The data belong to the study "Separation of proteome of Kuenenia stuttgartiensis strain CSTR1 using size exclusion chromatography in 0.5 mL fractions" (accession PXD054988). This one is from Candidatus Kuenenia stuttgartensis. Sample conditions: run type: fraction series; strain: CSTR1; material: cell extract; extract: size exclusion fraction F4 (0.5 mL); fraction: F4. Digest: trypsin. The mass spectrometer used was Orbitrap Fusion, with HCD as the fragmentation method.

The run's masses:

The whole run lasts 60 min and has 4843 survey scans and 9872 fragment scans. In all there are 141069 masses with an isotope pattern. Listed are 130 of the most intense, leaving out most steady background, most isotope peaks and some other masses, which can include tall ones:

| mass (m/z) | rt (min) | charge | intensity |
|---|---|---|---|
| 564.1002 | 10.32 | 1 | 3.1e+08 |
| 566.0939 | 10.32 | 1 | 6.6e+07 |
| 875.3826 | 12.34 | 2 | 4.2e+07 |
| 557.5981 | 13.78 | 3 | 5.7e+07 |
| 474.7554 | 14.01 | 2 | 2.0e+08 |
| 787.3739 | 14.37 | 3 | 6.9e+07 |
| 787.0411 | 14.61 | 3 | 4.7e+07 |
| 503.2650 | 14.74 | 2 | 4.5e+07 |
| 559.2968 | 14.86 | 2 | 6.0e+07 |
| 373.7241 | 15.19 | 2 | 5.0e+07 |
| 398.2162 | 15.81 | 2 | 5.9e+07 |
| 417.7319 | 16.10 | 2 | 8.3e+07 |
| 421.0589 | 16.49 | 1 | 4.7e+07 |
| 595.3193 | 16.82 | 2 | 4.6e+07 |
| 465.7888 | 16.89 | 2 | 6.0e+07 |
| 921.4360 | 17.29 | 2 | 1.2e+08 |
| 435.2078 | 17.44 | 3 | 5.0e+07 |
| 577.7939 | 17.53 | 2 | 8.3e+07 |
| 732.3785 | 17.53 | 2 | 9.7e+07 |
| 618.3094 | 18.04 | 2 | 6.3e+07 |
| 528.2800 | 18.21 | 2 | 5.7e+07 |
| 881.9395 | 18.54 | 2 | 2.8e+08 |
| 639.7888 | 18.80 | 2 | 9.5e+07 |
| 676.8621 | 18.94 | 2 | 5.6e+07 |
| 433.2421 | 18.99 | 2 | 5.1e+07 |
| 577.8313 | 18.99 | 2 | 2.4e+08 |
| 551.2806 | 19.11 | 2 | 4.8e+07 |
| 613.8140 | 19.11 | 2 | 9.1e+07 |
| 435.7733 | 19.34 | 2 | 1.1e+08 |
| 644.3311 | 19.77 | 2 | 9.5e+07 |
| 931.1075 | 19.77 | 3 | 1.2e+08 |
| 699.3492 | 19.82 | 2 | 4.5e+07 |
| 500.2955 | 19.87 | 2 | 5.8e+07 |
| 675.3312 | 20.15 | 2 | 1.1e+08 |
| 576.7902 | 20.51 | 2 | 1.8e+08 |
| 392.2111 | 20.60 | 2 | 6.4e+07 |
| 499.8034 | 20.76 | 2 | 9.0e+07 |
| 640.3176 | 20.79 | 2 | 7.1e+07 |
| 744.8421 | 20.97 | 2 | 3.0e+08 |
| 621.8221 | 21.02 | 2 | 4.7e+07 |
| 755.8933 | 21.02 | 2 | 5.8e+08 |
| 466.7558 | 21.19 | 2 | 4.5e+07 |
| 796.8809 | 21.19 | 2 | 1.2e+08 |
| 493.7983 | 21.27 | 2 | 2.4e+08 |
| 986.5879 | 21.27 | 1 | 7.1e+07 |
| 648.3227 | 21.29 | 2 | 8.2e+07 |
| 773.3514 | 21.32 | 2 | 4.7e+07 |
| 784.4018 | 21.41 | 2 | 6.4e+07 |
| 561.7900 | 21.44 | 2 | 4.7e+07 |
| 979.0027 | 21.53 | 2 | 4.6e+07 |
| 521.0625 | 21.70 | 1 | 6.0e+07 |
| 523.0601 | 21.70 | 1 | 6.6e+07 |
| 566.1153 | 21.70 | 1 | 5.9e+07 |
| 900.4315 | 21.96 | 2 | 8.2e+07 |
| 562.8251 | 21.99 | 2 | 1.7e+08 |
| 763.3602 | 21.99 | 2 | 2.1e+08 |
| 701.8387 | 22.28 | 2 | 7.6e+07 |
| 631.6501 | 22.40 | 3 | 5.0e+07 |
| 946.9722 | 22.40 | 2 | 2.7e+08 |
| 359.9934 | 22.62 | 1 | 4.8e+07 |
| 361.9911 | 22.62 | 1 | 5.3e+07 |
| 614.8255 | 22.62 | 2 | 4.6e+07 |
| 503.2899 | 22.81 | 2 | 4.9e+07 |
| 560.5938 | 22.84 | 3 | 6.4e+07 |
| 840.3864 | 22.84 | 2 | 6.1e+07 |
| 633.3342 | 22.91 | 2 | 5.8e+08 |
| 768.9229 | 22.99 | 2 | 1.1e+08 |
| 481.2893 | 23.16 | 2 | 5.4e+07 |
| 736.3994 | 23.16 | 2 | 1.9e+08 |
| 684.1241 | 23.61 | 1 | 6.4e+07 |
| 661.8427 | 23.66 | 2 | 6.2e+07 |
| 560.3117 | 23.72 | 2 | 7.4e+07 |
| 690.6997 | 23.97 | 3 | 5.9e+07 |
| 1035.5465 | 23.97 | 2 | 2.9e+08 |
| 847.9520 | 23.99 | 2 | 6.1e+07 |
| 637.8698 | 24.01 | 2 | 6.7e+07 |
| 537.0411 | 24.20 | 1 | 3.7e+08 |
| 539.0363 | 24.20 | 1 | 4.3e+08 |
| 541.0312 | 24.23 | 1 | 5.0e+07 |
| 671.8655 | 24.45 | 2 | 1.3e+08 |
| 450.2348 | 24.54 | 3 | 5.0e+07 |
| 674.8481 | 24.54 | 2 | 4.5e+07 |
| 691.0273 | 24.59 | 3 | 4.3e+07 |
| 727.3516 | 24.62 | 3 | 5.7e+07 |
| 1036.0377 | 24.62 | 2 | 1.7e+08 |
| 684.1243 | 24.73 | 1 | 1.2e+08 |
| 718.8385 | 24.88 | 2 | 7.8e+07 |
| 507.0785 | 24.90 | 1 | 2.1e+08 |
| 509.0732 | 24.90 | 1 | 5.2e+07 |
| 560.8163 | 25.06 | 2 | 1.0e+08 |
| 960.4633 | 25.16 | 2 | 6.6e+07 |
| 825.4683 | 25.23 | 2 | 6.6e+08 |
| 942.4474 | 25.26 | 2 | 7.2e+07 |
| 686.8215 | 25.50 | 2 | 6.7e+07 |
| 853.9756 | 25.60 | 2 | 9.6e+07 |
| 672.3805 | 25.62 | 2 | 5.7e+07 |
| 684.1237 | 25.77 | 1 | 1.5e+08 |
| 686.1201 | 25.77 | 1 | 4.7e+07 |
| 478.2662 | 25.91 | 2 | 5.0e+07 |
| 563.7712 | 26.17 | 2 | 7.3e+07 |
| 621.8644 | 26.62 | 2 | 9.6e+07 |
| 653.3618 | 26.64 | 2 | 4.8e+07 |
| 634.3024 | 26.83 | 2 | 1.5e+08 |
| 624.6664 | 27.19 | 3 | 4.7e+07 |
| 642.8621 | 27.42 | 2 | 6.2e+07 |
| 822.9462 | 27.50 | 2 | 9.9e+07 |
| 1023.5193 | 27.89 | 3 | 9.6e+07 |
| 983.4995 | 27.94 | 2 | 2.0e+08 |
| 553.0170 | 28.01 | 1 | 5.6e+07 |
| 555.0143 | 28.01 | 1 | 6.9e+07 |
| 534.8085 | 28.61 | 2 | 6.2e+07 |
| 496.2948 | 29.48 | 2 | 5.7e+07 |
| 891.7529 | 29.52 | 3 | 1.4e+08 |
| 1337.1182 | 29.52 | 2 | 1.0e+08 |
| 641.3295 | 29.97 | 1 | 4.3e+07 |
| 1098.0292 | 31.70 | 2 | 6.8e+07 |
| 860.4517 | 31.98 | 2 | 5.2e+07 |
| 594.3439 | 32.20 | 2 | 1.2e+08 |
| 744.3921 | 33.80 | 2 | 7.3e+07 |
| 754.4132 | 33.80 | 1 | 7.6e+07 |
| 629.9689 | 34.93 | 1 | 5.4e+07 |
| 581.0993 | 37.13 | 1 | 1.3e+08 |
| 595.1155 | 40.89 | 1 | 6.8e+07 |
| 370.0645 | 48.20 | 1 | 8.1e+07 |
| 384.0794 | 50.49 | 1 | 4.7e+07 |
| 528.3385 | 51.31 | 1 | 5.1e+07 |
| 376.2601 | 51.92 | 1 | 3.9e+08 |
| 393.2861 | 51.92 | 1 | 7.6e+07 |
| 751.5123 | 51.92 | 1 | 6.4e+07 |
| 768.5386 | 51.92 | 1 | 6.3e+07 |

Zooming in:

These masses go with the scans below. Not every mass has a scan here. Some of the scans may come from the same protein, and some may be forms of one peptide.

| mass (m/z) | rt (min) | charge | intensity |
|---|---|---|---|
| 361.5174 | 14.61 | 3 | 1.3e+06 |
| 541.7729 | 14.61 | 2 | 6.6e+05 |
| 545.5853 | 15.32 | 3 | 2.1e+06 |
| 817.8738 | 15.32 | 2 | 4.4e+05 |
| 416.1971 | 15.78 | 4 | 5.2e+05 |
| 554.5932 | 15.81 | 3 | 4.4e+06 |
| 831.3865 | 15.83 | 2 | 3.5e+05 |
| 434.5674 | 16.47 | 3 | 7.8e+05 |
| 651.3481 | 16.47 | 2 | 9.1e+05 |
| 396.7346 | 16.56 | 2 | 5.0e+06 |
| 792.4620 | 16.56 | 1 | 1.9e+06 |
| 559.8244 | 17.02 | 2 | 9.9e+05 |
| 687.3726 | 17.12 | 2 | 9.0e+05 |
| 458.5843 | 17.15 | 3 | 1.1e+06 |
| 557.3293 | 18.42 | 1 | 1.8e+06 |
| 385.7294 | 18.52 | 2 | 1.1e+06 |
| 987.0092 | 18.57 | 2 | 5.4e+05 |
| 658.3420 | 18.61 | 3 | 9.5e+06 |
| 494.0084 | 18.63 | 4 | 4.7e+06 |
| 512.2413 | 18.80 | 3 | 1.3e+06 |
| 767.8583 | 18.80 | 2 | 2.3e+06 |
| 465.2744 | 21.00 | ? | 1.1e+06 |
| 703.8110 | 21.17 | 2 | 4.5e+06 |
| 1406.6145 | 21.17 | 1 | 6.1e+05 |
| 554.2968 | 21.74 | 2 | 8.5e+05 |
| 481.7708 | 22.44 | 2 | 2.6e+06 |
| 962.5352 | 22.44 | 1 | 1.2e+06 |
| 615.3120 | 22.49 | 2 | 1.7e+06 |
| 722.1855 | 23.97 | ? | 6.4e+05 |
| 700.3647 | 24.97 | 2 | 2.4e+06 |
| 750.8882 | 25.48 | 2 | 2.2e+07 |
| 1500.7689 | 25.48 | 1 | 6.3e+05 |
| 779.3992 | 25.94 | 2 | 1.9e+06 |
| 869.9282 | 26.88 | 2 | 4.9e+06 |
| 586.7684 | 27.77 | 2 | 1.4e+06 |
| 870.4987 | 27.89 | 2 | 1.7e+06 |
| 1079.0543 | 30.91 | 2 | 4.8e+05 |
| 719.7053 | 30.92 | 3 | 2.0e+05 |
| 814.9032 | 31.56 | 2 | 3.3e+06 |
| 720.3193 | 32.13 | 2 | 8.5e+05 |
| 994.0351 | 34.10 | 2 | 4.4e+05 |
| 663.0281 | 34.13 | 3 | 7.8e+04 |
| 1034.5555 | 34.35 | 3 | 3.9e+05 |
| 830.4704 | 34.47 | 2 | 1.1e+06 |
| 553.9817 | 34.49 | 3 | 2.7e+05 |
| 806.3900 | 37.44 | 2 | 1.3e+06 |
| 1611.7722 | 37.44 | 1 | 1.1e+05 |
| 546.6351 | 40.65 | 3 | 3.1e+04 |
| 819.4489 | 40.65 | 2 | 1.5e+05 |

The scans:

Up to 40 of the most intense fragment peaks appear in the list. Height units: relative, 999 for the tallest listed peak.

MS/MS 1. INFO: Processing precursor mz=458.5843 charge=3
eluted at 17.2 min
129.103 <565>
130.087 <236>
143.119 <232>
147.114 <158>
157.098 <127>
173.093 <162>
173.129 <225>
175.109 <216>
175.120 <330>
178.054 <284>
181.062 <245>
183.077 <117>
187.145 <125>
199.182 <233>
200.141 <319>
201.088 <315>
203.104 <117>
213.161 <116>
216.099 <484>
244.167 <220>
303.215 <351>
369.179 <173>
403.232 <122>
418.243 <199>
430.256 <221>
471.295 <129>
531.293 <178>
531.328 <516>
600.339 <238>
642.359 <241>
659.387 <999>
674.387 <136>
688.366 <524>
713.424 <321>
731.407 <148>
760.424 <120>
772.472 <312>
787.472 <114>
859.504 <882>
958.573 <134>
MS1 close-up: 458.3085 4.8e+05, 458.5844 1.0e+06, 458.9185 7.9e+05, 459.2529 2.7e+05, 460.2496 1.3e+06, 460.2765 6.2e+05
Peaks accounted for: y1 at 147.114, y2 at 303.215, y3 at 418.243, y4 at 531.328, y5 at 659.387, y6 at 772.472, y7 at 859.504, y7 2+ at 430.256, y8 at 958.573, b2 at 216.099, y1-H2O at 129.103, y1-NH3 at 130.087, y5-NH3 at 642.359, int. EA-CO at 173.093, int. EA-H2O at 183.077, int. EA at 201.088
Best candidate: SQEAVSIQIDRK
Match confidence: 0.99
Competing matches: none in contention

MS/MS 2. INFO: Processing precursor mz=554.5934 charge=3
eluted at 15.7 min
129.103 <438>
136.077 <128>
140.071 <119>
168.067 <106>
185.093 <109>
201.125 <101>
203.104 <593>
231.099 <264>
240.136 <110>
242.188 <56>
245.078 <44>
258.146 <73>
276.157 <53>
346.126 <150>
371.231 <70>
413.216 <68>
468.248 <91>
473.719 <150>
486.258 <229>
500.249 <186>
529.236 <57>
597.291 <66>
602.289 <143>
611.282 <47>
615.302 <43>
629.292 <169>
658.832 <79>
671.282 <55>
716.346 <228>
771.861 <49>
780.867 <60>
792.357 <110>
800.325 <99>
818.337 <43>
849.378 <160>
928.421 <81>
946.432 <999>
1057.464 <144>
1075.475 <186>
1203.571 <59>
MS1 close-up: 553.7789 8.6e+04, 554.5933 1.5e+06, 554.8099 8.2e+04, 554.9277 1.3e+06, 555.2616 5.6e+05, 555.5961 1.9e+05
Peaks accounted for: y2 at 276.157, y3 at 413.216, y4 at 500.249, y5 at 629.292, y6 at 792.357, y7 at 849.378, y8 at 946.432, y8 2+ at 473.719, y9 at 1075.475, y10 at 1203.571, y10 2+ at 602.289, y11 2+ at 658.832, y13 2+ at 780.867, b2 at 231.099, b3 at 346.126, b6 at 716.346, y1-H2O at 129.103, y2-H2O at 258.146, y5-H2O at 611.282, y8-H2O at 928.421, y9-H2O at 1057.464, y9-H2O 2+ at 529.236, y13-H2O 2+ at 771.861, a2 at 203.104, int. IK at 242.188, int. ED at 245.078, int. IKE at 371.231, int. EDIK at 486.258, int. PGYESH at 671.282, Y immonium at 136.077
Best candidate: TEDIKEPGYESHEK
Match confidence: 0.99
Competing matches: none in contention

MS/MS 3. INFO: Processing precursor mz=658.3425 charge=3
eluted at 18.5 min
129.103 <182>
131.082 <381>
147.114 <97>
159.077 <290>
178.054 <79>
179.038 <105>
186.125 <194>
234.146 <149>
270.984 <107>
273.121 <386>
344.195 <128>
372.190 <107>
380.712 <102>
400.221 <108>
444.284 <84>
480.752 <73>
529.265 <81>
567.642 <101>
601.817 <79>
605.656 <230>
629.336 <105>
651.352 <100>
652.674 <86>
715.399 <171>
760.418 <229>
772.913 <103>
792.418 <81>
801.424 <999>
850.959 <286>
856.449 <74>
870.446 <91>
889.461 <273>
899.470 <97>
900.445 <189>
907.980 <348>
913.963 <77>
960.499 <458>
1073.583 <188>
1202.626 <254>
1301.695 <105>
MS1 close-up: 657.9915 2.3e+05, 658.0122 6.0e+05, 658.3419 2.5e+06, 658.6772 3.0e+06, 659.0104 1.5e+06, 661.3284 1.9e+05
Peaks accounted for: y1 at 147.114, y2 at 234.146, y4 at 444.284, y6 at 760.418, y6 2+ at 380.712, y7 at 889.461, y8 at 960.499, y8 2+ at 480.752, y9 at 1073.583, y10 at 1202.626, y10 2+ at 601.817, y11 at 1301.695, y11 2+ at 651.352, y12 2+ at 715.399, y13 2+ at 772.913, y14 2+ at 801.424, y15 2+ at 850.959, y15 3+ at 567.642, y16 2+ at 907.980, y16 3+ at 605.656, y17 3+ at 629.336, b2 at 159.077, b3 at 273.121, b4 at 372.190, b9 at 900.445, b16 2+ at 870.446, b17 2+ at 913.963, y1-H2O at 129.103, y14-H2O 2+ at 792.418, y16-NH3 2+ at 899.470, a2 at 131.082, a4 at 344.195, p-NH3 3+ at 652.674, int. VGDK at 400.221
Best candidate: SANVGDKVEIAEC[Carbamidomethyl]RPISK
Match confidence: 0.99
Competing matches: none in contention

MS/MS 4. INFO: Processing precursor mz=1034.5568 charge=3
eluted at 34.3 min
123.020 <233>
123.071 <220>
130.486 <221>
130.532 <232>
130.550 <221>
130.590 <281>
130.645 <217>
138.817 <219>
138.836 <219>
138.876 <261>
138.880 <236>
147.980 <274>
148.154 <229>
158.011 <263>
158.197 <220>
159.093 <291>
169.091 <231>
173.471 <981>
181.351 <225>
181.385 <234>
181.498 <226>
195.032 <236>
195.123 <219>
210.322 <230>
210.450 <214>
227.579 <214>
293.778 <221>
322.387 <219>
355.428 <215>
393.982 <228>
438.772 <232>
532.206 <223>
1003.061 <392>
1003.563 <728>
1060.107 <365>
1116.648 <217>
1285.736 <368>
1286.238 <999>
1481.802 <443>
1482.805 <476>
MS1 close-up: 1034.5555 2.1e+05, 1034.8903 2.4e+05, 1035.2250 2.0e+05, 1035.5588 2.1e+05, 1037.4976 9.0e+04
Peaks accounted for: y14 at 1481.802, y19 2+ at 1003.061, y24 2+ at 1285.736, b4 at 532.206, W immonium at 159.093, y19 2+ 13C at 1003.563, y24 2+ 13C at 1286.238, y14 13C at 1482.805
Best candidate: WSEEPELLLPNALKPAEVSGIILSPENR
Match confidence: 0.60
Competing matches: none in contention

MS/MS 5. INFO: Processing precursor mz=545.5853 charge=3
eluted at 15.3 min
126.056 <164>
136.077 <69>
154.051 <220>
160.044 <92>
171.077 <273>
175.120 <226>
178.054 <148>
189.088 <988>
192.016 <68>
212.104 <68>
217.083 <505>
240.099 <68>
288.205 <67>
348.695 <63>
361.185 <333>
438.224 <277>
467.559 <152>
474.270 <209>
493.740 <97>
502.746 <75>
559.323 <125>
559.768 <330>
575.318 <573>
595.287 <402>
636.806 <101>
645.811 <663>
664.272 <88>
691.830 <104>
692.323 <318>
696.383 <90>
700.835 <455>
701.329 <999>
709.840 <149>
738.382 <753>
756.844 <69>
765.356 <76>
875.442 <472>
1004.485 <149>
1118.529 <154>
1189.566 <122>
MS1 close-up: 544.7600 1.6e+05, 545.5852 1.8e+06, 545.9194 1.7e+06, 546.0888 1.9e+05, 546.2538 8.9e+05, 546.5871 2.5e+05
Peaks accounted for: y1 at 175.120, y3 at 361.185, y4 at 474.270, y5 at 575.318, y6 at 738.382, y7 at 875.442, y7 2+ at 438.224, y8 at 1004.485, y8 2+ at 502.746, y9 at 1118.529, y9 2+ at 559.768, y10 at 1189.566, y10 2+ at 595.287, y11 2+ at 645.811, y12 2+ at 709.840, b2 at 217.083, y8-H2O 2+ at 493.740, y11-H2O 2+ at 636.806, y12-H2O 2+ at 700.835, y12-NH3 2+ at 701.329, y13-H2O 2+ at 765.356, a2 at 189.088, Y immonium at 136.077
Best candidate: SEQTANEHYTIGER
Match confidence: 0.99
Competing matches: none in contention

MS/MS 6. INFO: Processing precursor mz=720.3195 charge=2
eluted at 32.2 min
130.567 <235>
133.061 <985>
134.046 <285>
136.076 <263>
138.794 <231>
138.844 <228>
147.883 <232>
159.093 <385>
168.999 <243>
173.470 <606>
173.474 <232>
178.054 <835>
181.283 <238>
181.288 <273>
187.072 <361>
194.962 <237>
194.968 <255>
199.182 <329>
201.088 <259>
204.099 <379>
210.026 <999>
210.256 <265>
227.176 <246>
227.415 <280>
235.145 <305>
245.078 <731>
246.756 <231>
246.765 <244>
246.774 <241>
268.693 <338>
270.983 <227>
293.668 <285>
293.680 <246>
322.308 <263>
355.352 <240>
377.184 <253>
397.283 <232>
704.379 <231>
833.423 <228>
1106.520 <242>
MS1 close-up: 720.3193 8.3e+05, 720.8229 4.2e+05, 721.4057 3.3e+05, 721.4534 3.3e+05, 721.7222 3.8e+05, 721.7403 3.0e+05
Peaks accounted for: y1 at 134.046, b2 at 227.176, b6 at 704.379, b7 at 833.423, b10 at 1106.520, y2-H2O at 245.078, a2 at 199.182, W immonium at 159.093
Best candidate: LIGSFWEGTDAED
Match confidence: 0.85
Competing matches: none in contention

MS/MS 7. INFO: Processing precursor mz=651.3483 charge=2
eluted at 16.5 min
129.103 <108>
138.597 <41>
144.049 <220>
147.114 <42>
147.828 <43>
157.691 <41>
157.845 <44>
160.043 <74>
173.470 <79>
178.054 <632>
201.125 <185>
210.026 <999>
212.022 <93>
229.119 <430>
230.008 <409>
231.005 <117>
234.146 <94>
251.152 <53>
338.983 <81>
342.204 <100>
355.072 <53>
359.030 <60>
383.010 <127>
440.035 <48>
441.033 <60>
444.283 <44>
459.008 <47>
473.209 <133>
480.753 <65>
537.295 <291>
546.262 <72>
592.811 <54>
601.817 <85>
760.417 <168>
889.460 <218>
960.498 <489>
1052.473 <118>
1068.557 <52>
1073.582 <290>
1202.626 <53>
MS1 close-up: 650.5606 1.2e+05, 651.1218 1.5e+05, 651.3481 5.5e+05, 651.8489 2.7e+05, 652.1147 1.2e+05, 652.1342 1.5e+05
Compared with scan 3, this peptide measures about 671.32 Da lighter. Shared peaks include scan 3's y4, y6, y7, y8, y8 2+, y9, y10 and y10 2+. Moved by the same mass: that scan's b9 to 229.119 (b2 here).
Peaks accounted for: y1 at 147.114, y2 at 234.146, y4 at 444.283, y6 at 760.417, y7 at 889.460, y8 at 960.498, y8 2+ at 480.753, y9 at 1073.582, y9 2+ at 537.295, y10 at 1202.626, y10 2+ at 601.817, b2 at 229.119, b3 at 342.204, b9 at 1068.557, y1-H2O at 129.103, y10-H2O 2+ at 592.811, a2 at 201.125
Best candidate: VEIAEC[Carbamidomethyl]RPISK
Match confidence: 0.99
Competing matches: none in contention

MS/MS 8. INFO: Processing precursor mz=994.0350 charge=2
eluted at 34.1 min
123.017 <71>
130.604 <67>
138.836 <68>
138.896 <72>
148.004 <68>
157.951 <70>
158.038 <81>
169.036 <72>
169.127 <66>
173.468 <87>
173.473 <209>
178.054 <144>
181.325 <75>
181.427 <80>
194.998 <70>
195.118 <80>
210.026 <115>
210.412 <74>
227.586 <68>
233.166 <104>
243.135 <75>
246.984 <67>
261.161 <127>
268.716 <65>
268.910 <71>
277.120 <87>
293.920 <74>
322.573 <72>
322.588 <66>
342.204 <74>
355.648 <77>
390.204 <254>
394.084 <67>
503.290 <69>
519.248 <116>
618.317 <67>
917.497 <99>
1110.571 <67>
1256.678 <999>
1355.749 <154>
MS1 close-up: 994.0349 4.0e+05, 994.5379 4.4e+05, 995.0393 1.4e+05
Peaks accounted for: y8 at 917.497, y11 at 1256.678, y12 at 1355.749, b2 at 261.161, b3 at 390.204, b4 at 503.290, a2 at 233.166, int. EL at 243.135, int. FE at 277.120, int. LEV at 342.204, int. FELE at 519.248
Best candidate: LFELEVPEIAENTIEIK
Match confidence: 0.90
Competing matches: none in contention

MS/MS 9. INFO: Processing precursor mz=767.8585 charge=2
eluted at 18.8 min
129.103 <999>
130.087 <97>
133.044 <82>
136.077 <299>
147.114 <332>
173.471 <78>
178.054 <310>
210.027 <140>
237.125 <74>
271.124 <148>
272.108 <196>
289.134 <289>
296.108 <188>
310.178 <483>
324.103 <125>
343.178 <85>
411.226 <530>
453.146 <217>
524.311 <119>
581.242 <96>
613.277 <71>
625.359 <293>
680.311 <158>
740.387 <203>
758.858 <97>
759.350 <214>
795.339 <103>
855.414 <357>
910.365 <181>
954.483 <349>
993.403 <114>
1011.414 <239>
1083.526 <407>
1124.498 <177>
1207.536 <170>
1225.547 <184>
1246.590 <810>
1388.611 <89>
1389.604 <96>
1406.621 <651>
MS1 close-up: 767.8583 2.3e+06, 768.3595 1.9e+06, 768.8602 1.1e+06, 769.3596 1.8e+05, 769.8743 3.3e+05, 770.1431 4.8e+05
Peaks accounted for: y1 at 147.114, y2 at 310.178, y3 at 411.226, y4 at 524.311, y5 at 625.359, y6 at 740.387, y7 at 855.414, y8 at 954.483, y9 at 1083.526, y10 at 1246.590, y11 at 1406.621, b2 at 289.134, b4 at 581.242, b5 at 680.311, b6 at 795.339, b7 at 910.365, b8 at 1011.414, b9 at 1124.498, b10 at 1225.547, b10 2+ at 613.277, b11 at 1388.611, y1-H2O at 129.103, y1-NH3 at 130.087, y11-NH3 at 1389.604, b2-H2O at 271.124, b2-NH3 at 272.108, b8-H2O at 993.403, b10-H2O at 1207.536, p-H2O 2+ at 758.858, p-NH3 2+ at 759.350, int. C[Carbamidomethyl]Y-CO at 296.108, int. C[Carbamidomethyl]Y at 324.103, int. C[Carbamidomethyl]YE at 453.146, C(cam) immonium at 133.044, Y immonium at 136.077
Best candidate: KC[Carbamidomethyl]YEVDDTITYK
Match confidence: 0.99
Competing matches: none in contention

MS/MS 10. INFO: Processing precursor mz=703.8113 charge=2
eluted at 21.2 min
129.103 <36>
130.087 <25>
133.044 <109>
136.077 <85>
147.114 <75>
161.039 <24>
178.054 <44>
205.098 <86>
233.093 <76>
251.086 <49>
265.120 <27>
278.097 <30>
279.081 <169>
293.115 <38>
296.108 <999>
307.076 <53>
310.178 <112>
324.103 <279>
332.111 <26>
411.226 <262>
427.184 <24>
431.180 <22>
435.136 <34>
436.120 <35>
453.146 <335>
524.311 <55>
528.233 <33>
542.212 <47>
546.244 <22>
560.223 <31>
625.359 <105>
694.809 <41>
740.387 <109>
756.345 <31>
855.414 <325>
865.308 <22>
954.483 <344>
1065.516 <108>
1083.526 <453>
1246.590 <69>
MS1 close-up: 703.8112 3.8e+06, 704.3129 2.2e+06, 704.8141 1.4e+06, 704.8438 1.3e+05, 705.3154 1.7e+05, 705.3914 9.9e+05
Relative to scan 9, this peptide measures about 128.09 Da lighter. Recurring here: scan 9's y3, y4, y5, y6, y7, y8, y9 and y10. Shifted by that mass: that scan's b4 to 453.146 (b3 here).
Peaks accounted for: y1 at 147.114, y2 at 310.178, y3 at 411.226, y4 at 524.311, y5 at 625.359, y6 at 740.387, y7 at 855.414, y8 at 954.483, y9 at 1083.526, y10 at 1246.590, b2 at 324.103, b3 at 453.146, y1-H2O at 129.103, y1-NH3 at 130.087, y9-H2O at 1065.516, b3-H2O at 435.136, b7-H2O at 865.308, a1 at 133.044, a2 at 296.108, p-H2O 2+ at 694.809, int. TY at 265.120, int. YE at 293.115, int. DDT at 332.111, int. VDDT at 431.180, Y immonium at 136.077
Best candidate: C[Carbamidomethyl]YEVDDTITYK
Match confidence: 0.99
Competing matches: none in contention

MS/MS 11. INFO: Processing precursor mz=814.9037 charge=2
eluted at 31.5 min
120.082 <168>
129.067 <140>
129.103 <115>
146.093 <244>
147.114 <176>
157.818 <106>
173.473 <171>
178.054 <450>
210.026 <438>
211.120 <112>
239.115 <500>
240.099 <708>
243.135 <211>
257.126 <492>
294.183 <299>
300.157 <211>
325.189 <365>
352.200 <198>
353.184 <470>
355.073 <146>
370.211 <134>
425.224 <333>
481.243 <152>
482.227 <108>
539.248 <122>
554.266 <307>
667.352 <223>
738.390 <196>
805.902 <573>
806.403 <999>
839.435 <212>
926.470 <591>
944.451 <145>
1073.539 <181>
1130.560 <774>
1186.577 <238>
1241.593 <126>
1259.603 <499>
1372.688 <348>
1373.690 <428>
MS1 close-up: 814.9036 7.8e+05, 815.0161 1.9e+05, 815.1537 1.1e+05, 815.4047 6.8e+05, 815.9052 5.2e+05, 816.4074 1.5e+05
Peaks accounted for: y1 at 147.114, y2 at 294.183, y3 at 425.224, y4 at 554.266, y5 at 667.352, y6 at 738.390, y7 at 839.435, y8 at 926.470, y9 at 1073.539, y10 at 1130.560, y11 at 1259.603, y12 at 1372.688, b2 at 257.126, b3 at 370.211, y1-H2O at 129.103, y11-H2O at 1241.593, b2-H2O at 239.115, b2-NH3 at 240.099, b3-H2O at 352.200, b3-NH3 at 353.184, b4-H2O at 481.243, b4-NH3 at 482.227, b5-NH3 at 539.248, b9-H2O at 944.451, b11-H2O at 1186.577, p-H2O 2+ at 805.902, int. IE at 243.135, int. IEG at 300.157, F immonium at 120.082, p-H2O 2+ 13C at 806.403, y12 13C at 1373.690
Best candidate: QQIEGFSTALEMFK
Match confidence: 0.99
Competing matches: none in contention

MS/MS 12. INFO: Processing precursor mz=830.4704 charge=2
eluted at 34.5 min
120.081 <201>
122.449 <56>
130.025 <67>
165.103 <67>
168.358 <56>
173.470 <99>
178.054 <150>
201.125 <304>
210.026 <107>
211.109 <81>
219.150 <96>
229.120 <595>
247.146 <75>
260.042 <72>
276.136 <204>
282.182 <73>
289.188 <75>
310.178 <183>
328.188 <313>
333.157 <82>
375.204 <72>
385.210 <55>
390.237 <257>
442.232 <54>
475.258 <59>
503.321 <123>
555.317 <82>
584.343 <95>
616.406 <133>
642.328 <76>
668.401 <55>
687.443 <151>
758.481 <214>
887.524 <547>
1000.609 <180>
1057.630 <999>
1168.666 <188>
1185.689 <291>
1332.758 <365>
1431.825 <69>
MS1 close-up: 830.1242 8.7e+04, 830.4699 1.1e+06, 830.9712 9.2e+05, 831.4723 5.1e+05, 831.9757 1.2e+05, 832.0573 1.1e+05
Peaks accounted for: y3 at 289.188, y4 at 390.237, y5 at 503.321, y6 at 616.406, y7 at 687.443, y8 at 758.481, y9 at 887.524, y10 at 1000.609, y11 at 1057.630, y12 at 1185.689, y13 at 1332.758, y14 at 1431.825, b2 at 229.120, b3 at 328.188, b4 at 475.258, y12-NH3 at 1168.666, y12-H2O 2+ at 584.343, b2-H2O at 211.109, b3-H2O at 310.178, b6-H2O at 642.328, a2 at 201.125, int. VF-CO at 219.150, int. VF at 247.146, int. FQ at 276.136, int. FQG at 333.157, int. VFQ at 375.204, int. IEAA at 385.210, F immonium at 120.081
Best candidate: EVVFQGIEAALITAAK
Match confidence: 0.99
Competing matches: none in contention

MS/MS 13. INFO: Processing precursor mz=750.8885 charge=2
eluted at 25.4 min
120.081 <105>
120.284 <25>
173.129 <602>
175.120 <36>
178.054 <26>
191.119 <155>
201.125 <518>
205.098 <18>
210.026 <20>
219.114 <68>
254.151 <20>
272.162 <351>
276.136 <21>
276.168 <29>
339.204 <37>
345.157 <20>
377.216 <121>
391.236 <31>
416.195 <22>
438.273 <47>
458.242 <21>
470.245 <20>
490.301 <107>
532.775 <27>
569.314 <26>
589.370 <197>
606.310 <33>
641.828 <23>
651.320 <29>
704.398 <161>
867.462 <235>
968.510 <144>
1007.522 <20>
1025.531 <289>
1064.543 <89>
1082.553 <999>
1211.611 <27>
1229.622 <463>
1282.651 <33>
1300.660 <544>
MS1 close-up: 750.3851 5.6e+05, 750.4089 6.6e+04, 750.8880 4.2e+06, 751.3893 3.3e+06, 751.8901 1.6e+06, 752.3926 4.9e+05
Peaks accounted for: y1 at 175.120, y2 at 276.168, y3 at 377.216, y4 at 490.301, y5 at 589.370, y6 at 704.398, y7 at 867.462, y8 at 968.510, y9 at 1025.531, y10 at 1082.553, y11 at 1229.622, y12 at 1300.660, b2 at 201.125, b3 at 272.162, y9-H2O at 1007.522, y10-H2O at 1064.543, y10-H2O 2+ at 532.775, y11-H2O at 1211.611, y11-H2O 2+ at 606.310, y12-H2O at 1282.651, y12-H2O 2+ at 641.828, b3-H2O at 254.151, b5-H2O at 458.242, a2 at 173.129, int. AF-CO at 191.119, int. FG at 205.098, int. AF at 219.114, int. AFG at 276.136, F immonium at 120.081
Best candidate: TVAFGGTYDVITTR
Match confidence: 0.99
Competing matches: none in contention

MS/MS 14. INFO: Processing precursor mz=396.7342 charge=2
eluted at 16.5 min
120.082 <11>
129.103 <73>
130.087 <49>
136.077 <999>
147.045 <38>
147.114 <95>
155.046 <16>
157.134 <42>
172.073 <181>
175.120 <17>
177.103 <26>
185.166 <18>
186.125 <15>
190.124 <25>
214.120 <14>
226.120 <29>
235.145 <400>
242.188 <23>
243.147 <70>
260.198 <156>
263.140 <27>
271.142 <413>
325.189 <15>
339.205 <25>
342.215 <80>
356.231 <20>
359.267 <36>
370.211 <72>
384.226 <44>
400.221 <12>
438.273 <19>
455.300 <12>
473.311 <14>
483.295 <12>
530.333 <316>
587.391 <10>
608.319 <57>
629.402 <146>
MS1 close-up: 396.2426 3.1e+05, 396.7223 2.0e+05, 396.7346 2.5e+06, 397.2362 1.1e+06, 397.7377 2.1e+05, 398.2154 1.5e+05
Peaks accounted for: y1 at 147.114, y2 at 260.198, y3 at 359.267, y4 at 473.311, y5 at 530.333, y6 at 629.402, b2 at 263.140, y1-H2O at 129.103, y1-NH3 at 130.087, y2-H2O at 242.188, y4-H2O at 455.300, a2 at 235.145, int. GN at 172.073, int. NV-CO at 186.125, int. NV at 214.120, int. VGN at 271.142, int. VGNV at 370.211, int. GNVI at 384.226, Y immonium at 136.077
Best candidate: YVGNVIK
Match confidence: 0.99
Competing matches: none in contention

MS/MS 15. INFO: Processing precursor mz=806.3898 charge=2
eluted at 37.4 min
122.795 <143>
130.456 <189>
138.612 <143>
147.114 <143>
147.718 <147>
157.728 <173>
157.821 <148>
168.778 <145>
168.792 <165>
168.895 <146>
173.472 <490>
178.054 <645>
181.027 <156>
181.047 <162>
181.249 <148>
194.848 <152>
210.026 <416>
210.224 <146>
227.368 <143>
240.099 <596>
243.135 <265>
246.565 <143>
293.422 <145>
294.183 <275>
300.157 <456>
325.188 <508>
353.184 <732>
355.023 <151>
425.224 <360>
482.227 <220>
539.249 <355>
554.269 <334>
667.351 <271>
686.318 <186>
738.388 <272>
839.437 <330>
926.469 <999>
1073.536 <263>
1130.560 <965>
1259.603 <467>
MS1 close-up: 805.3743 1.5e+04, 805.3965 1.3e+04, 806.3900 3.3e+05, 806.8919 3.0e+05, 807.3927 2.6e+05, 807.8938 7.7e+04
Relative to scan 11, the neutral mass is about 17.03 Da lighter. Recurring here: scan 11's y4, y5, y6, y7, y8, y9, y10 and y11. Shifted by that mass: scan 11's b2 to 240.099, b3 to 353.184.
Peaks accounted for: y1 at 147.114, y2 at 294.183, y3 at 425.224, y4 at 554.269, y5 at 667.351, y6 at 738.388, y7 at 839.437, y8 at 926.469, y9 at 1073.536, y10 at 1130.560, y11 at 1259.603, b2 at 240.099, b3 at 353.184, b4 at 482.227, b5 at 539.249, b6 at 686.318, a3 at 325.188, int. IE at 243.135, int. IEG at 300.157
Best candidate: [Gln->pyro-Glu]-QQIEGFSTALEMFK
Match confidence: 0.99
Competing matches: none in contention

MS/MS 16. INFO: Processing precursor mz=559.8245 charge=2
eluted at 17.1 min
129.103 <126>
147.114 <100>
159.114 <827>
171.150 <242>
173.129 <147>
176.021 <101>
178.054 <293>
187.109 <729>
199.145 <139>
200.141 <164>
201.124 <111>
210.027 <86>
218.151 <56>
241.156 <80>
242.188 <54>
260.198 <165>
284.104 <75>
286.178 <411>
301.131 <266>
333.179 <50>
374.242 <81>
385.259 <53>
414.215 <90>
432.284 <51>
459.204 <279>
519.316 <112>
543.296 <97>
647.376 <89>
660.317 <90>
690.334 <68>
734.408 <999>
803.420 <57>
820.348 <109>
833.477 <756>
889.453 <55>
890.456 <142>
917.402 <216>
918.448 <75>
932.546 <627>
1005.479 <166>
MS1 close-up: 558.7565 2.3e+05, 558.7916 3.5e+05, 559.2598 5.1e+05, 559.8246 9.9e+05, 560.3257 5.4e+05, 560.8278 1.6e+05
Peaks accounted for: y1 at 147.114, y2 at 218.151, y4 at 432.284, y5 at 519.316, y6 at 647.376, y7 at 734.408, y8 at 833.477, y9 at 932.546, b2 at 187.109, b3 at 286.178, y1-H2O at 129.103, y2-H2O at 200.141, y2-NH3 at 201.124, a2 at 159.114, int. VV-CO at 171.150, int. VV at 199.145
Best candidate: SVVVSQSTLAK
Match confidence: 0.99
Competing matches: none in contention

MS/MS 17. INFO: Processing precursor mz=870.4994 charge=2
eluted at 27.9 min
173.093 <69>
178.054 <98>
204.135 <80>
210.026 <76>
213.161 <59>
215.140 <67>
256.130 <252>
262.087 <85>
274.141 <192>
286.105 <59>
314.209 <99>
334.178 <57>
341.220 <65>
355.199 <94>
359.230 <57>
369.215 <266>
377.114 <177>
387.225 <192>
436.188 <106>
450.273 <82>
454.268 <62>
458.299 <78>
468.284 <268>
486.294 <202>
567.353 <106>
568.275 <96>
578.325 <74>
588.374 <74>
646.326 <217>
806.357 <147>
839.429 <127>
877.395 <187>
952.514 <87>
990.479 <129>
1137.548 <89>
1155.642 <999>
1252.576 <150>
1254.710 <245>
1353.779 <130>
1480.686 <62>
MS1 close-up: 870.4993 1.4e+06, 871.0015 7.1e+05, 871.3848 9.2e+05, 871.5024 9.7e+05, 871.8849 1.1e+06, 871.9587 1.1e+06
Peaks accounted for: y2 at 204.135, y6 at 588.374, y11 at 1155.642, y11 2+ at 578.325, y12 at 1254.710, y13 at 1353.779, b2 at 173.093, b3 at 274.141, b4 at 387.225, b5 at 486.294, b3-H2O at 256.130, b4-H2O at 369.215, b5-H2O at 468.284, b6-H2O at 567.353, a4 at 359.230, a5 at 458.299, int. IV at 213.161, int. TI at 215.140, int. TIV at 314.209, int. PNDQL at 568.275
Best candidate: TATIVVPNDQLSLAIGK
Match confidence: 0.90
Competing matches: none in contention

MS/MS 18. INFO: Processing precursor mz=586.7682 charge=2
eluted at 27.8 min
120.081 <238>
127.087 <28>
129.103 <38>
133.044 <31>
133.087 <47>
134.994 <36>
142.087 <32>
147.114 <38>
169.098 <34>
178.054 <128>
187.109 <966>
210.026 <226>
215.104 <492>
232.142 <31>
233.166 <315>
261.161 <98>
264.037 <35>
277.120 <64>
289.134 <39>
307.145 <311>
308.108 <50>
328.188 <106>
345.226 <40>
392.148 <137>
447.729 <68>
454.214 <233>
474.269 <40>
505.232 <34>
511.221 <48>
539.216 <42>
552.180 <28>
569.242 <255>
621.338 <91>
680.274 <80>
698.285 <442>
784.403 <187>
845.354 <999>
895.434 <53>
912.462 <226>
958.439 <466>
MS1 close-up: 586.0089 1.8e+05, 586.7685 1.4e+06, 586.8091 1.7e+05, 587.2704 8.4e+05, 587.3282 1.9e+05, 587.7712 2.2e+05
Peaks accounted for: y1 at 147.114, y2 at 307.145, y3 at 454.214, y4 at 569.242, y5 at 698.285, y6 at 845.354, y7 at 958.439, b2 at 215.104, b3 at 328.188, y1-H2O at 129.103, y2-H2O at 289.134, y5-H2O at 680.274, a2 at 187.109, int. IF-CO at 233.166, int. IF at 261.161, int. FE at 277.120, int. FC[Carbamidomethyl] at 308.108, int. FED at 392.148, int. IFED at 505.232, int. FEDF at 539.216, int. EDFC[Carbamidomethyl] at 552.180, F immonium at 120.081, C(cam) immonium at 133.044
Best candidate: DVIFEDFC[Carbamidomethyl]K
Match confidence: 0.99
Competing matches: none in contention

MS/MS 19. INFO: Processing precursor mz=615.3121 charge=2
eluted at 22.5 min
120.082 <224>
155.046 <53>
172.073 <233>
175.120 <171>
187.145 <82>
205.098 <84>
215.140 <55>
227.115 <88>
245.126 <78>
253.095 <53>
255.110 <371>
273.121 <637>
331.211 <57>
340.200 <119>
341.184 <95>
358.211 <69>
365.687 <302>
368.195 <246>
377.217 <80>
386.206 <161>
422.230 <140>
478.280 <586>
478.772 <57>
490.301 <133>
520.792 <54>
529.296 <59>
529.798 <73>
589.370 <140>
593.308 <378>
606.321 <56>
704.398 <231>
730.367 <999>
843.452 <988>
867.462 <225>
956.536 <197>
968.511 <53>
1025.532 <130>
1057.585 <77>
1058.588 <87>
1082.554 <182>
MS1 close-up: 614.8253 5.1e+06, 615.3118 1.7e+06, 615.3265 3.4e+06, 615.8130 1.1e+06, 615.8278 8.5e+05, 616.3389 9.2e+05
Compared with scan 13, this peptide measures about 271.15 Da lighter. The peaks in common include scan 13's y3, y4, y5, y6, y7, y8, y9 and y10.
Peaks accounted for: y1 at 175.120, y3 at 377.217, y4 at 490.301, y5 at 589.370, y6 at 704.398, y7 at 867.462, y8 at 968.511, y9 at 1025.532, y10 at 1082.554, b2 at 205.098, F immonium at 120.082
Best candidate: FGGTYDVITTR
Match confidence: 0.99
Competing matches: none in contention

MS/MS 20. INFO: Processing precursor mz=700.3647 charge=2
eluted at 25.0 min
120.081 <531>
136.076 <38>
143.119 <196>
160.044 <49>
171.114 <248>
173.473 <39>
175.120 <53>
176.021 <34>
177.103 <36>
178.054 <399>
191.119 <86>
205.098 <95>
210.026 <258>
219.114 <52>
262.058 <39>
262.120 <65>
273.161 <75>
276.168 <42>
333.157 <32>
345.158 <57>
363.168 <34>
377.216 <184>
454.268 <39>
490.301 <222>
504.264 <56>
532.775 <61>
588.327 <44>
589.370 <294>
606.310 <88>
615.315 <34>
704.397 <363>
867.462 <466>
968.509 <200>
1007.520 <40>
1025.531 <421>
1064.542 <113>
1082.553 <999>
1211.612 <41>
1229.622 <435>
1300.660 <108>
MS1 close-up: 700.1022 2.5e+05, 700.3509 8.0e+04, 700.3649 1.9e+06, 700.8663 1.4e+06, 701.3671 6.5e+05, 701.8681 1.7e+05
Against scan 13, the neutral mass is about 101.05 Da lighter. Shared peaks include scan 13's y5, y6, y7, y8, y9, y10, y11 and y12. Moved by the same mass: scan 13's b3 to 171.114 (b2 here).
Peaks accounted for: y1 at 175.120, y2 at 276.168, y3 at 377.216, y4 at 490.301, y5 at 589.370, y6 at 704.397, y7 at 867.462, y8 at 968.509, y9 at 1025.531, y10 at 1082.553, y11 at 1229.622, y11 2+ at 615.315, y12 at 1300.660, b2 at 171.114, y9-H2O at 1007.520, y9-H2O 2+ at 504.264, y10-H2O at 1064.542, y10-H2O 2+ at 532.775, y11-H2O at 1211.612, y11-H2O 2+ at 606.310, a2 at 143.119, int. FG-CO at 177.103, int. AF-CO at 191.119, int. FG at 205.098, int. AF at 219.114, int. FGG at 262.120, int. AFGG at 333.157, int. FGGT at 363.168, F immonium at 120.081, Y immonium at 136.076
Best candidate: VAFGGTYDVITTR
Match confidence: 0.99
Competing matches: none in contention

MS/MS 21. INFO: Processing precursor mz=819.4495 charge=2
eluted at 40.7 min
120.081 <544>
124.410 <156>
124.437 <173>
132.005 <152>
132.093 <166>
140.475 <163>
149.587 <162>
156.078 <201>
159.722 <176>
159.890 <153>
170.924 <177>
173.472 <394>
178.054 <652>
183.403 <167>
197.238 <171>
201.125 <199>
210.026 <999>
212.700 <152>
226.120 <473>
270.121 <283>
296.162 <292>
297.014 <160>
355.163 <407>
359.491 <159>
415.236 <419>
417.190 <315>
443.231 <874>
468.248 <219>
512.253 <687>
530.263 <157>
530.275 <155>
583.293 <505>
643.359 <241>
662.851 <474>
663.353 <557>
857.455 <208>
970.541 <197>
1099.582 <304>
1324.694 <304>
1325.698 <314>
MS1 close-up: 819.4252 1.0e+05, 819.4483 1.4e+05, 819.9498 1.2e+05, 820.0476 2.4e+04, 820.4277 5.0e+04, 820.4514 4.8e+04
Peaks accounted for: y1 at 156.078, y3 at 270.121, y4 at 417.190, y5 at 530.275, y6 at 643.359, y8 at 857.455, y9 at 970.541, y10 at 1099.582, y12 at 1324.694, y12 2+ at 662.851, b2 at 201.125, int. PQE at 355.163, int. IPQE at 468.248, F immonium at 120.081, y12 2+ 13C at 663.353, y12 13C at 1325.698
Best candidate: ISIPQEIDVLLFGGH
Match confidence: 0.99
Competing matches: none in contention

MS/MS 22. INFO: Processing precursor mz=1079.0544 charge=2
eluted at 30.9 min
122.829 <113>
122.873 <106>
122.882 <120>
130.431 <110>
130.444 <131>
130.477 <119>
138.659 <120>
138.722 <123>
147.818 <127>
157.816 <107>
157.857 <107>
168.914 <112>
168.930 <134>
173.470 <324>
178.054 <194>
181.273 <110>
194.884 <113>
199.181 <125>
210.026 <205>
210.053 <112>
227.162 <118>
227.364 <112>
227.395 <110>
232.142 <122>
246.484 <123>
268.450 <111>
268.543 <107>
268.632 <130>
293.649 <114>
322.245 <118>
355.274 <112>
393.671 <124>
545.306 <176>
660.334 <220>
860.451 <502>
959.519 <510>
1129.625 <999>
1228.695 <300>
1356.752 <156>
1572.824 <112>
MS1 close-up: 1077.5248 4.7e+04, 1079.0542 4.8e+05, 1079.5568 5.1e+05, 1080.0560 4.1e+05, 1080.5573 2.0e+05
Peaks accounted for: y2 at 232.142, y5 at 545.306, y6 at 660.334, y8 at 860.451, y9 at 959.519, y11 at 1129.625, y12 at 1228.695, y13 at 1356.752, y15 at 1572.824, a2 at 199.181
Best candidate: LIDENSEQVGIVSIDEALGR
Match confidence: 0.90
Competing matches: none in contention

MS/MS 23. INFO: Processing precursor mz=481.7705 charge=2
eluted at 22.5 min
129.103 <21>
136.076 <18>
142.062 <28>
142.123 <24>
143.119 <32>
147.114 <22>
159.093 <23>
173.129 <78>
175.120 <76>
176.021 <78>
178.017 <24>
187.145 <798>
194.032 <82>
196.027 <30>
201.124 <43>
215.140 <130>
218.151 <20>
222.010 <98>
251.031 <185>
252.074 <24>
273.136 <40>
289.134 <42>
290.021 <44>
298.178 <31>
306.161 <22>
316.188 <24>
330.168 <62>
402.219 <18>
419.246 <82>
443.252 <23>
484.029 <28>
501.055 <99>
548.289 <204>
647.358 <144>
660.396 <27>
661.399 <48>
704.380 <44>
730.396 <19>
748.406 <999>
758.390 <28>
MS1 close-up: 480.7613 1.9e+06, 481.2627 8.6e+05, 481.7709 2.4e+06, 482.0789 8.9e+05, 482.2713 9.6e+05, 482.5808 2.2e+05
Peaks accounted for: y1 at 175.120, y2 at 306.161, y3 at 419.246, y4 at 548.289, y5 at 647.358, y6 at 748.406, b2 at 215.140, b3 at 316.188, y2-NH3 at 289.134, y3-NH3 at 402.219, y6-H2O at 730.396, b3-H2O at 298.178, a2 at 187.145, int. TV-CO at 173.129, int. TV at 201.124, int. TVE at 330.168, int. ITVE at 443.252
Best candidate: TITVEIMR
Match confidence: 0.99
Competing matches: none in contention

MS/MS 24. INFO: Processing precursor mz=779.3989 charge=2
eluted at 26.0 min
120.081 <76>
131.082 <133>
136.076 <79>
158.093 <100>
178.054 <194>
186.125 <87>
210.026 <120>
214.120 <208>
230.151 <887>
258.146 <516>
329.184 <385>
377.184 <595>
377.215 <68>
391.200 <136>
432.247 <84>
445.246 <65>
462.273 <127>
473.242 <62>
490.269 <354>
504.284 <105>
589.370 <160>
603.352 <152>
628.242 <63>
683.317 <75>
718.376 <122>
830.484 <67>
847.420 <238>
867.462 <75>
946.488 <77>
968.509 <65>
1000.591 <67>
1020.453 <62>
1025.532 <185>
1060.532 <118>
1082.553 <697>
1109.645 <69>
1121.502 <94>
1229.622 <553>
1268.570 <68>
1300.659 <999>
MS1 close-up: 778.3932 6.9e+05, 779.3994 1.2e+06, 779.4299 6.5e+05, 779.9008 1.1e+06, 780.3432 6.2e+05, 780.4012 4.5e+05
Compared with scan 13, the neutral mass is about 57.02 Da heavier. Recurring here: scan 13's y3, y5, y7, y8, y9, y10, y11 and y12. Moved by the same mass: scan 13's b2 to 258.146, b3 to 329.184.
Peaks accounted for: y3 at 377.215, y5 at 589.370, y7 at 867.462, y8 at 968.509, y9 at 1025.532, y10 at 1082.553, y11 at 1229.622, y12 at 1300.659, b2 at 258.146, b3 at 329.184, y1-NH3 at 158.093, a1 at 131.082, a2 at 230.151, F immonium at 120.081, Y immonium at 136.076
Best candidate: [Carbamidomethyl]-TVAFGGTYDVITTR
Match confidence: 0.55
Competing matches: none in contention

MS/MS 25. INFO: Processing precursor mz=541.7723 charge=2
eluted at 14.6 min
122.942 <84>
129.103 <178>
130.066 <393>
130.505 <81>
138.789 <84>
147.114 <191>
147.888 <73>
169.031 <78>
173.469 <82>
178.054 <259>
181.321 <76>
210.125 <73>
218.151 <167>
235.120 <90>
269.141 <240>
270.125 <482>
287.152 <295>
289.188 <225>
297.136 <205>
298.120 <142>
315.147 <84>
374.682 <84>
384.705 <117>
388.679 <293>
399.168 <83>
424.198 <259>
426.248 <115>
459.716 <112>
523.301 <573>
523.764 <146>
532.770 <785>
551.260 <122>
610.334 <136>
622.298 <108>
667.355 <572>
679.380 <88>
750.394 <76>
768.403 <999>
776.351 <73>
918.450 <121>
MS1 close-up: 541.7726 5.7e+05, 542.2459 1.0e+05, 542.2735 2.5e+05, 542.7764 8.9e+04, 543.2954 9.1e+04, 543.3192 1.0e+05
Peaks accounted for: y1 at 147.114, y2 at 218.151, y3 at 289.188, y4 at 426.248, y5 at 523.301, y6 at 610.334, y7 at 667.355, y8 at 768.403, y8 2+ at 384.705, b2 at 315.147, y1-H2O at 129.103, y8-H2O at 750.394, b2-H2O at 297.136, b2-NH3 at 298.120, b3-NH3 at 399.168, b7-H2O at 776.351, b7-H2O 2+ at 388.679, b8-H2O 2+ at 424.198, b9-H2O 2+ at 459.716, a2 at 287.152, p-H2O 2+ at 532.770, int. PH at 235.120
Best candidate: QWTGSPHAAK
Match confidence: 0.99
Competing matches: none in contention

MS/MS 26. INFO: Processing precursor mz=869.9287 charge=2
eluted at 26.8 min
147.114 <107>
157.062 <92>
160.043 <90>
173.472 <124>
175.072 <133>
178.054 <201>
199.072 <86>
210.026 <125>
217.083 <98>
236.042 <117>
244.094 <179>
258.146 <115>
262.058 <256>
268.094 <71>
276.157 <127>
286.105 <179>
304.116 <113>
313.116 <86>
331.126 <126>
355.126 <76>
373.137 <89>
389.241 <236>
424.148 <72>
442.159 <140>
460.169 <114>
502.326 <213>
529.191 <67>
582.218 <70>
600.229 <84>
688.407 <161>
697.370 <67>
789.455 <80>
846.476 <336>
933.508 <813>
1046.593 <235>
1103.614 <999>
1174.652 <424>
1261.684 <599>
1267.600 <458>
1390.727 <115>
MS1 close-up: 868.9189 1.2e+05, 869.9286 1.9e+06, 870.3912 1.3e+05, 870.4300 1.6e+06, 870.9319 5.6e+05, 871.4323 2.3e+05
Peaks accounted for: y1 at 147.114, y2 at 276.157, y3 at 389.241, y4 at 502.326, y5 at 688.407, y6 at 789.455, y7 at 846.476, y8 at 933.508, y9 at 1046.593, y10 at 1103.614, y11 at 1174.652, y12 at 1261.684, y13 at 1390.727, b2 at 175.072, y2-H2O at 258.146, b2-H2O at 157.062, b3-H2O at 244.094, b4-H2O at 331.126, b5-H2O at 460.169, int. SE-H2O at 199.072, int. SE at 217.083, int. SSE-H2O at 286.105, int. SSE at 304.116
Best candidate: SSSSESAGLSGTWLLEK
Match confidence: 0.99
Competing matches: none in contention

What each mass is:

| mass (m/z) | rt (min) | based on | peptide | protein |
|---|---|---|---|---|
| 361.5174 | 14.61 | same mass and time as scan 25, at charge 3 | QWTGSPHAAK | torC |
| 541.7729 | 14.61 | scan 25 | QWTGSPHAAK | torC |
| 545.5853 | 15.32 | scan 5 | SEQTANEHYTIGER | nusA |
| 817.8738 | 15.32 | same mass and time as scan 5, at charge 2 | SEQTANEHYTIGER | nusA |
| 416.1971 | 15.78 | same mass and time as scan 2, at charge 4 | TEDIKEPGYESHEK | Lipocalin-like domain-containing protein (Q1PUW4) |
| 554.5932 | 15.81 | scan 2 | TEDIKEPGYESHEK | Lipocalin-like domain-containing protein (Q1PUW4) |
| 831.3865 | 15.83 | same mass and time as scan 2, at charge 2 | TEDIKEPGYESHEK | Lipocalin-like domain-containing protein (Q1PUW4) |
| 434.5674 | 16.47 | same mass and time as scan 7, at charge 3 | VEIAEC[Carbamidomethyl]RPISK | rpsQ |
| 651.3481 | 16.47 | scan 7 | VEIAEC[Carbamidomethyl]RPISK | rpsQ |
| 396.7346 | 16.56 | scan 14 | YVGNVIK | rpsQ |
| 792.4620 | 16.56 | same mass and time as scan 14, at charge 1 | YVGNVIK | rpsQ |
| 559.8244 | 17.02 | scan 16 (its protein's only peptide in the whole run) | SVVVSQSTLAK | rncS (rests on one peptide) |
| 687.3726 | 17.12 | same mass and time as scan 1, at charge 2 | SQEAVSIQIDRK | nusA |
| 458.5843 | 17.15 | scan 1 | SQEAVSIQIDRK | nusA |
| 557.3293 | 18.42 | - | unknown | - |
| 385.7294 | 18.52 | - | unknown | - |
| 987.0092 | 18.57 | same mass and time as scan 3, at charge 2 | SANVGDKVEIAEC[Carbamidomethyl]RPISK | rpsQ |
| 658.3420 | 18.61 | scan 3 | SANVGDKVEIAEC[Carbamidomethyl]RPISK | rpsQ |
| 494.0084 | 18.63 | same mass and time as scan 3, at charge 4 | SANVGDKVEIAEC[Carbamidomethyl]RPISK | rpsQ |
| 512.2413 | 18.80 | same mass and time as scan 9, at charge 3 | KC[Carbamidomethyl]YEVDDTITYK | Lipocalin-like domain-containing protein (Q1PUW4) |
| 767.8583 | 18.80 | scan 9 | KC[Carbamidomethyl]YEVDDTITYK | Lipocalin-like domain-containing protein (Q1PUW4) |
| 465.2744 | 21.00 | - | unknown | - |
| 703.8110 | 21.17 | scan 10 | C[Carbamidomethyl]YEVDDTITYK | Lipocalin-like domain-containing protein (Q1PUW4) |
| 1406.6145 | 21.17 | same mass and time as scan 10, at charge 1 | C[Carbamidomethyl]YEVDDTITYK | Lipocalin-like domain-containing protein (Q1PUW4) |
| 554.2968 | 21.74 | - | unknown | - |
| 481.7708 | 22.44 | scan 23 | TITVEIMR | rpsQ |
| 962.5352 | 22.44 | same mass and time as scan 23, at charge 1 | TITVEIMR | rpsQ |
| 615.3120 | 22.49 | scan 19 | FGGTYDVITTR | torC |
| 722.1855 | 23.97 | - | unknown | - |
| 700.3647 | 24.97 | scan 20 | VAFGGTYDVITTR | torC |
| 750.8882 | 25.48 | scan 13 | TVAFGGTYDVITTR | torC |
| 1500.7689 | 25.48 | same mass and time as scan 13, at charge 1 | TVAFGGTYDVITTR | torC |
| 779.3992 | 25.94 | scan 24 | [Carbamidomethyl]-TVAFGGTYDVITTR (uncertain) | torC, if the peptide is right |
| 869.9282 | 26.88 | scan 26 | SSSSESAGLSGTWLLEK | Lipocalin-like domain-containing protein (Q1PUW4) |
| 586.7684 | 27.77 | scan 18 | DVIFEDFC[Carbamidomethyl]K | nusA |
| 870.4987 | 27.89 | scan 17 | TATIVVPNDQLSLAIGK | nusA |
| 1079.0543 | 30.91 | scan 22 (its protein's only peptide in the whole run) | LIDENSEQVGIVSIDEALGR | infC (rests on one peptide) |
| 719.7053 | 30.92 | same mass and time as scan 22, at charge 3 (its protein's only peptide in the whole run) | LIDENSEQVGIVSIDEALGR | infC (rests on one peptide) |
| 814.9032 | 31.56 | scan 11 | QQIEGFSTALEMFK | gspG |
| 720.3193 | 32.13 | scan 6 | LIGSFWEGTDAED | Lipocalin-like domain-containing protein (Q1PUW4) |
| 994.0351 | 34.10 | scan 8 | LFELEVPEIAENTIEIK | nusA |
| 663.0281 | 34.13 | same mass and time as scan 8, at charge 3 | LFELEVPEIAENTIEIK | nusA |
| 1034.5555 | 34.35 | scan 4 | WSEEPELLLPNALKPAEVSGIILSPENR (uncertain) | nusA, if the peptide is right |
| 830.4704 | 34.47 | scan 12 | EVVFQGIEAALITAAK | nusA |
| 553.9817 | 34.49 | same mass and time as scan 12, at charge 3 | EVVFQGIEAALITAAK | nusA |
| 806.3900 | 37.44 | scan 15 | [Gln->pyro-Glu]-QQIEGFSTALEMFK | gspG |
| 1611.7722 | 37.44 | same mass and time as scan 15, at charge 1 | [Gln->pyro-Glu]-QQIEGFSTALEMFK | gspG |
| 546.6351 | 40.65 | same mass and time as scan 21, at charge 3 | ISIPQEIDVLLFGGH | torC |
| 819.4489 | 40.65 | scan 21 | ISIPQEIDVLLFGGH | torC |

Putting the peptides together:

- Scans 1, 5, 8, 12, 17 and 18: 6 peptides of Transcription termination/antitermination protein NusA (nusA, Q1Q1G4, Kuenenia stuttgartiensis). These scans cover residues 22-37, 42-53, 93-101, 133-146, 176-192 and 272-288 of its 357 residues. Scan 4 may belong here too.
- Scans 2, 6, 9, 10 and 26: 5 peptides of Lipocalin-like domain-containing protein (KsCSTR_01900, Q1PUW4, Kuenenia stuttgartiensis). These scans cover residues 43-59, 101-112, 118-130 and 152-165 of its 188 residues.
- Scans 3, 7, 14 and 23: 4 peptides of Small ribosomal subunit protein uS17 (rpsQ, Q1Q148, Kuenenia stuttgartiensis). These scans cover residues 14-20, 26-33 and 58-75 of its 90 residues.
- Scans 13, 19, 20, 21 and 25: 5 peptides of Putative undeca heme containing cytochrome c protein (torC, Q1Q0V4, Kuenenia stuttgartiensis). These scans cover residues 210-219, 267-280 and 381-395 of its 404 residues. Scan 24 may belong here too.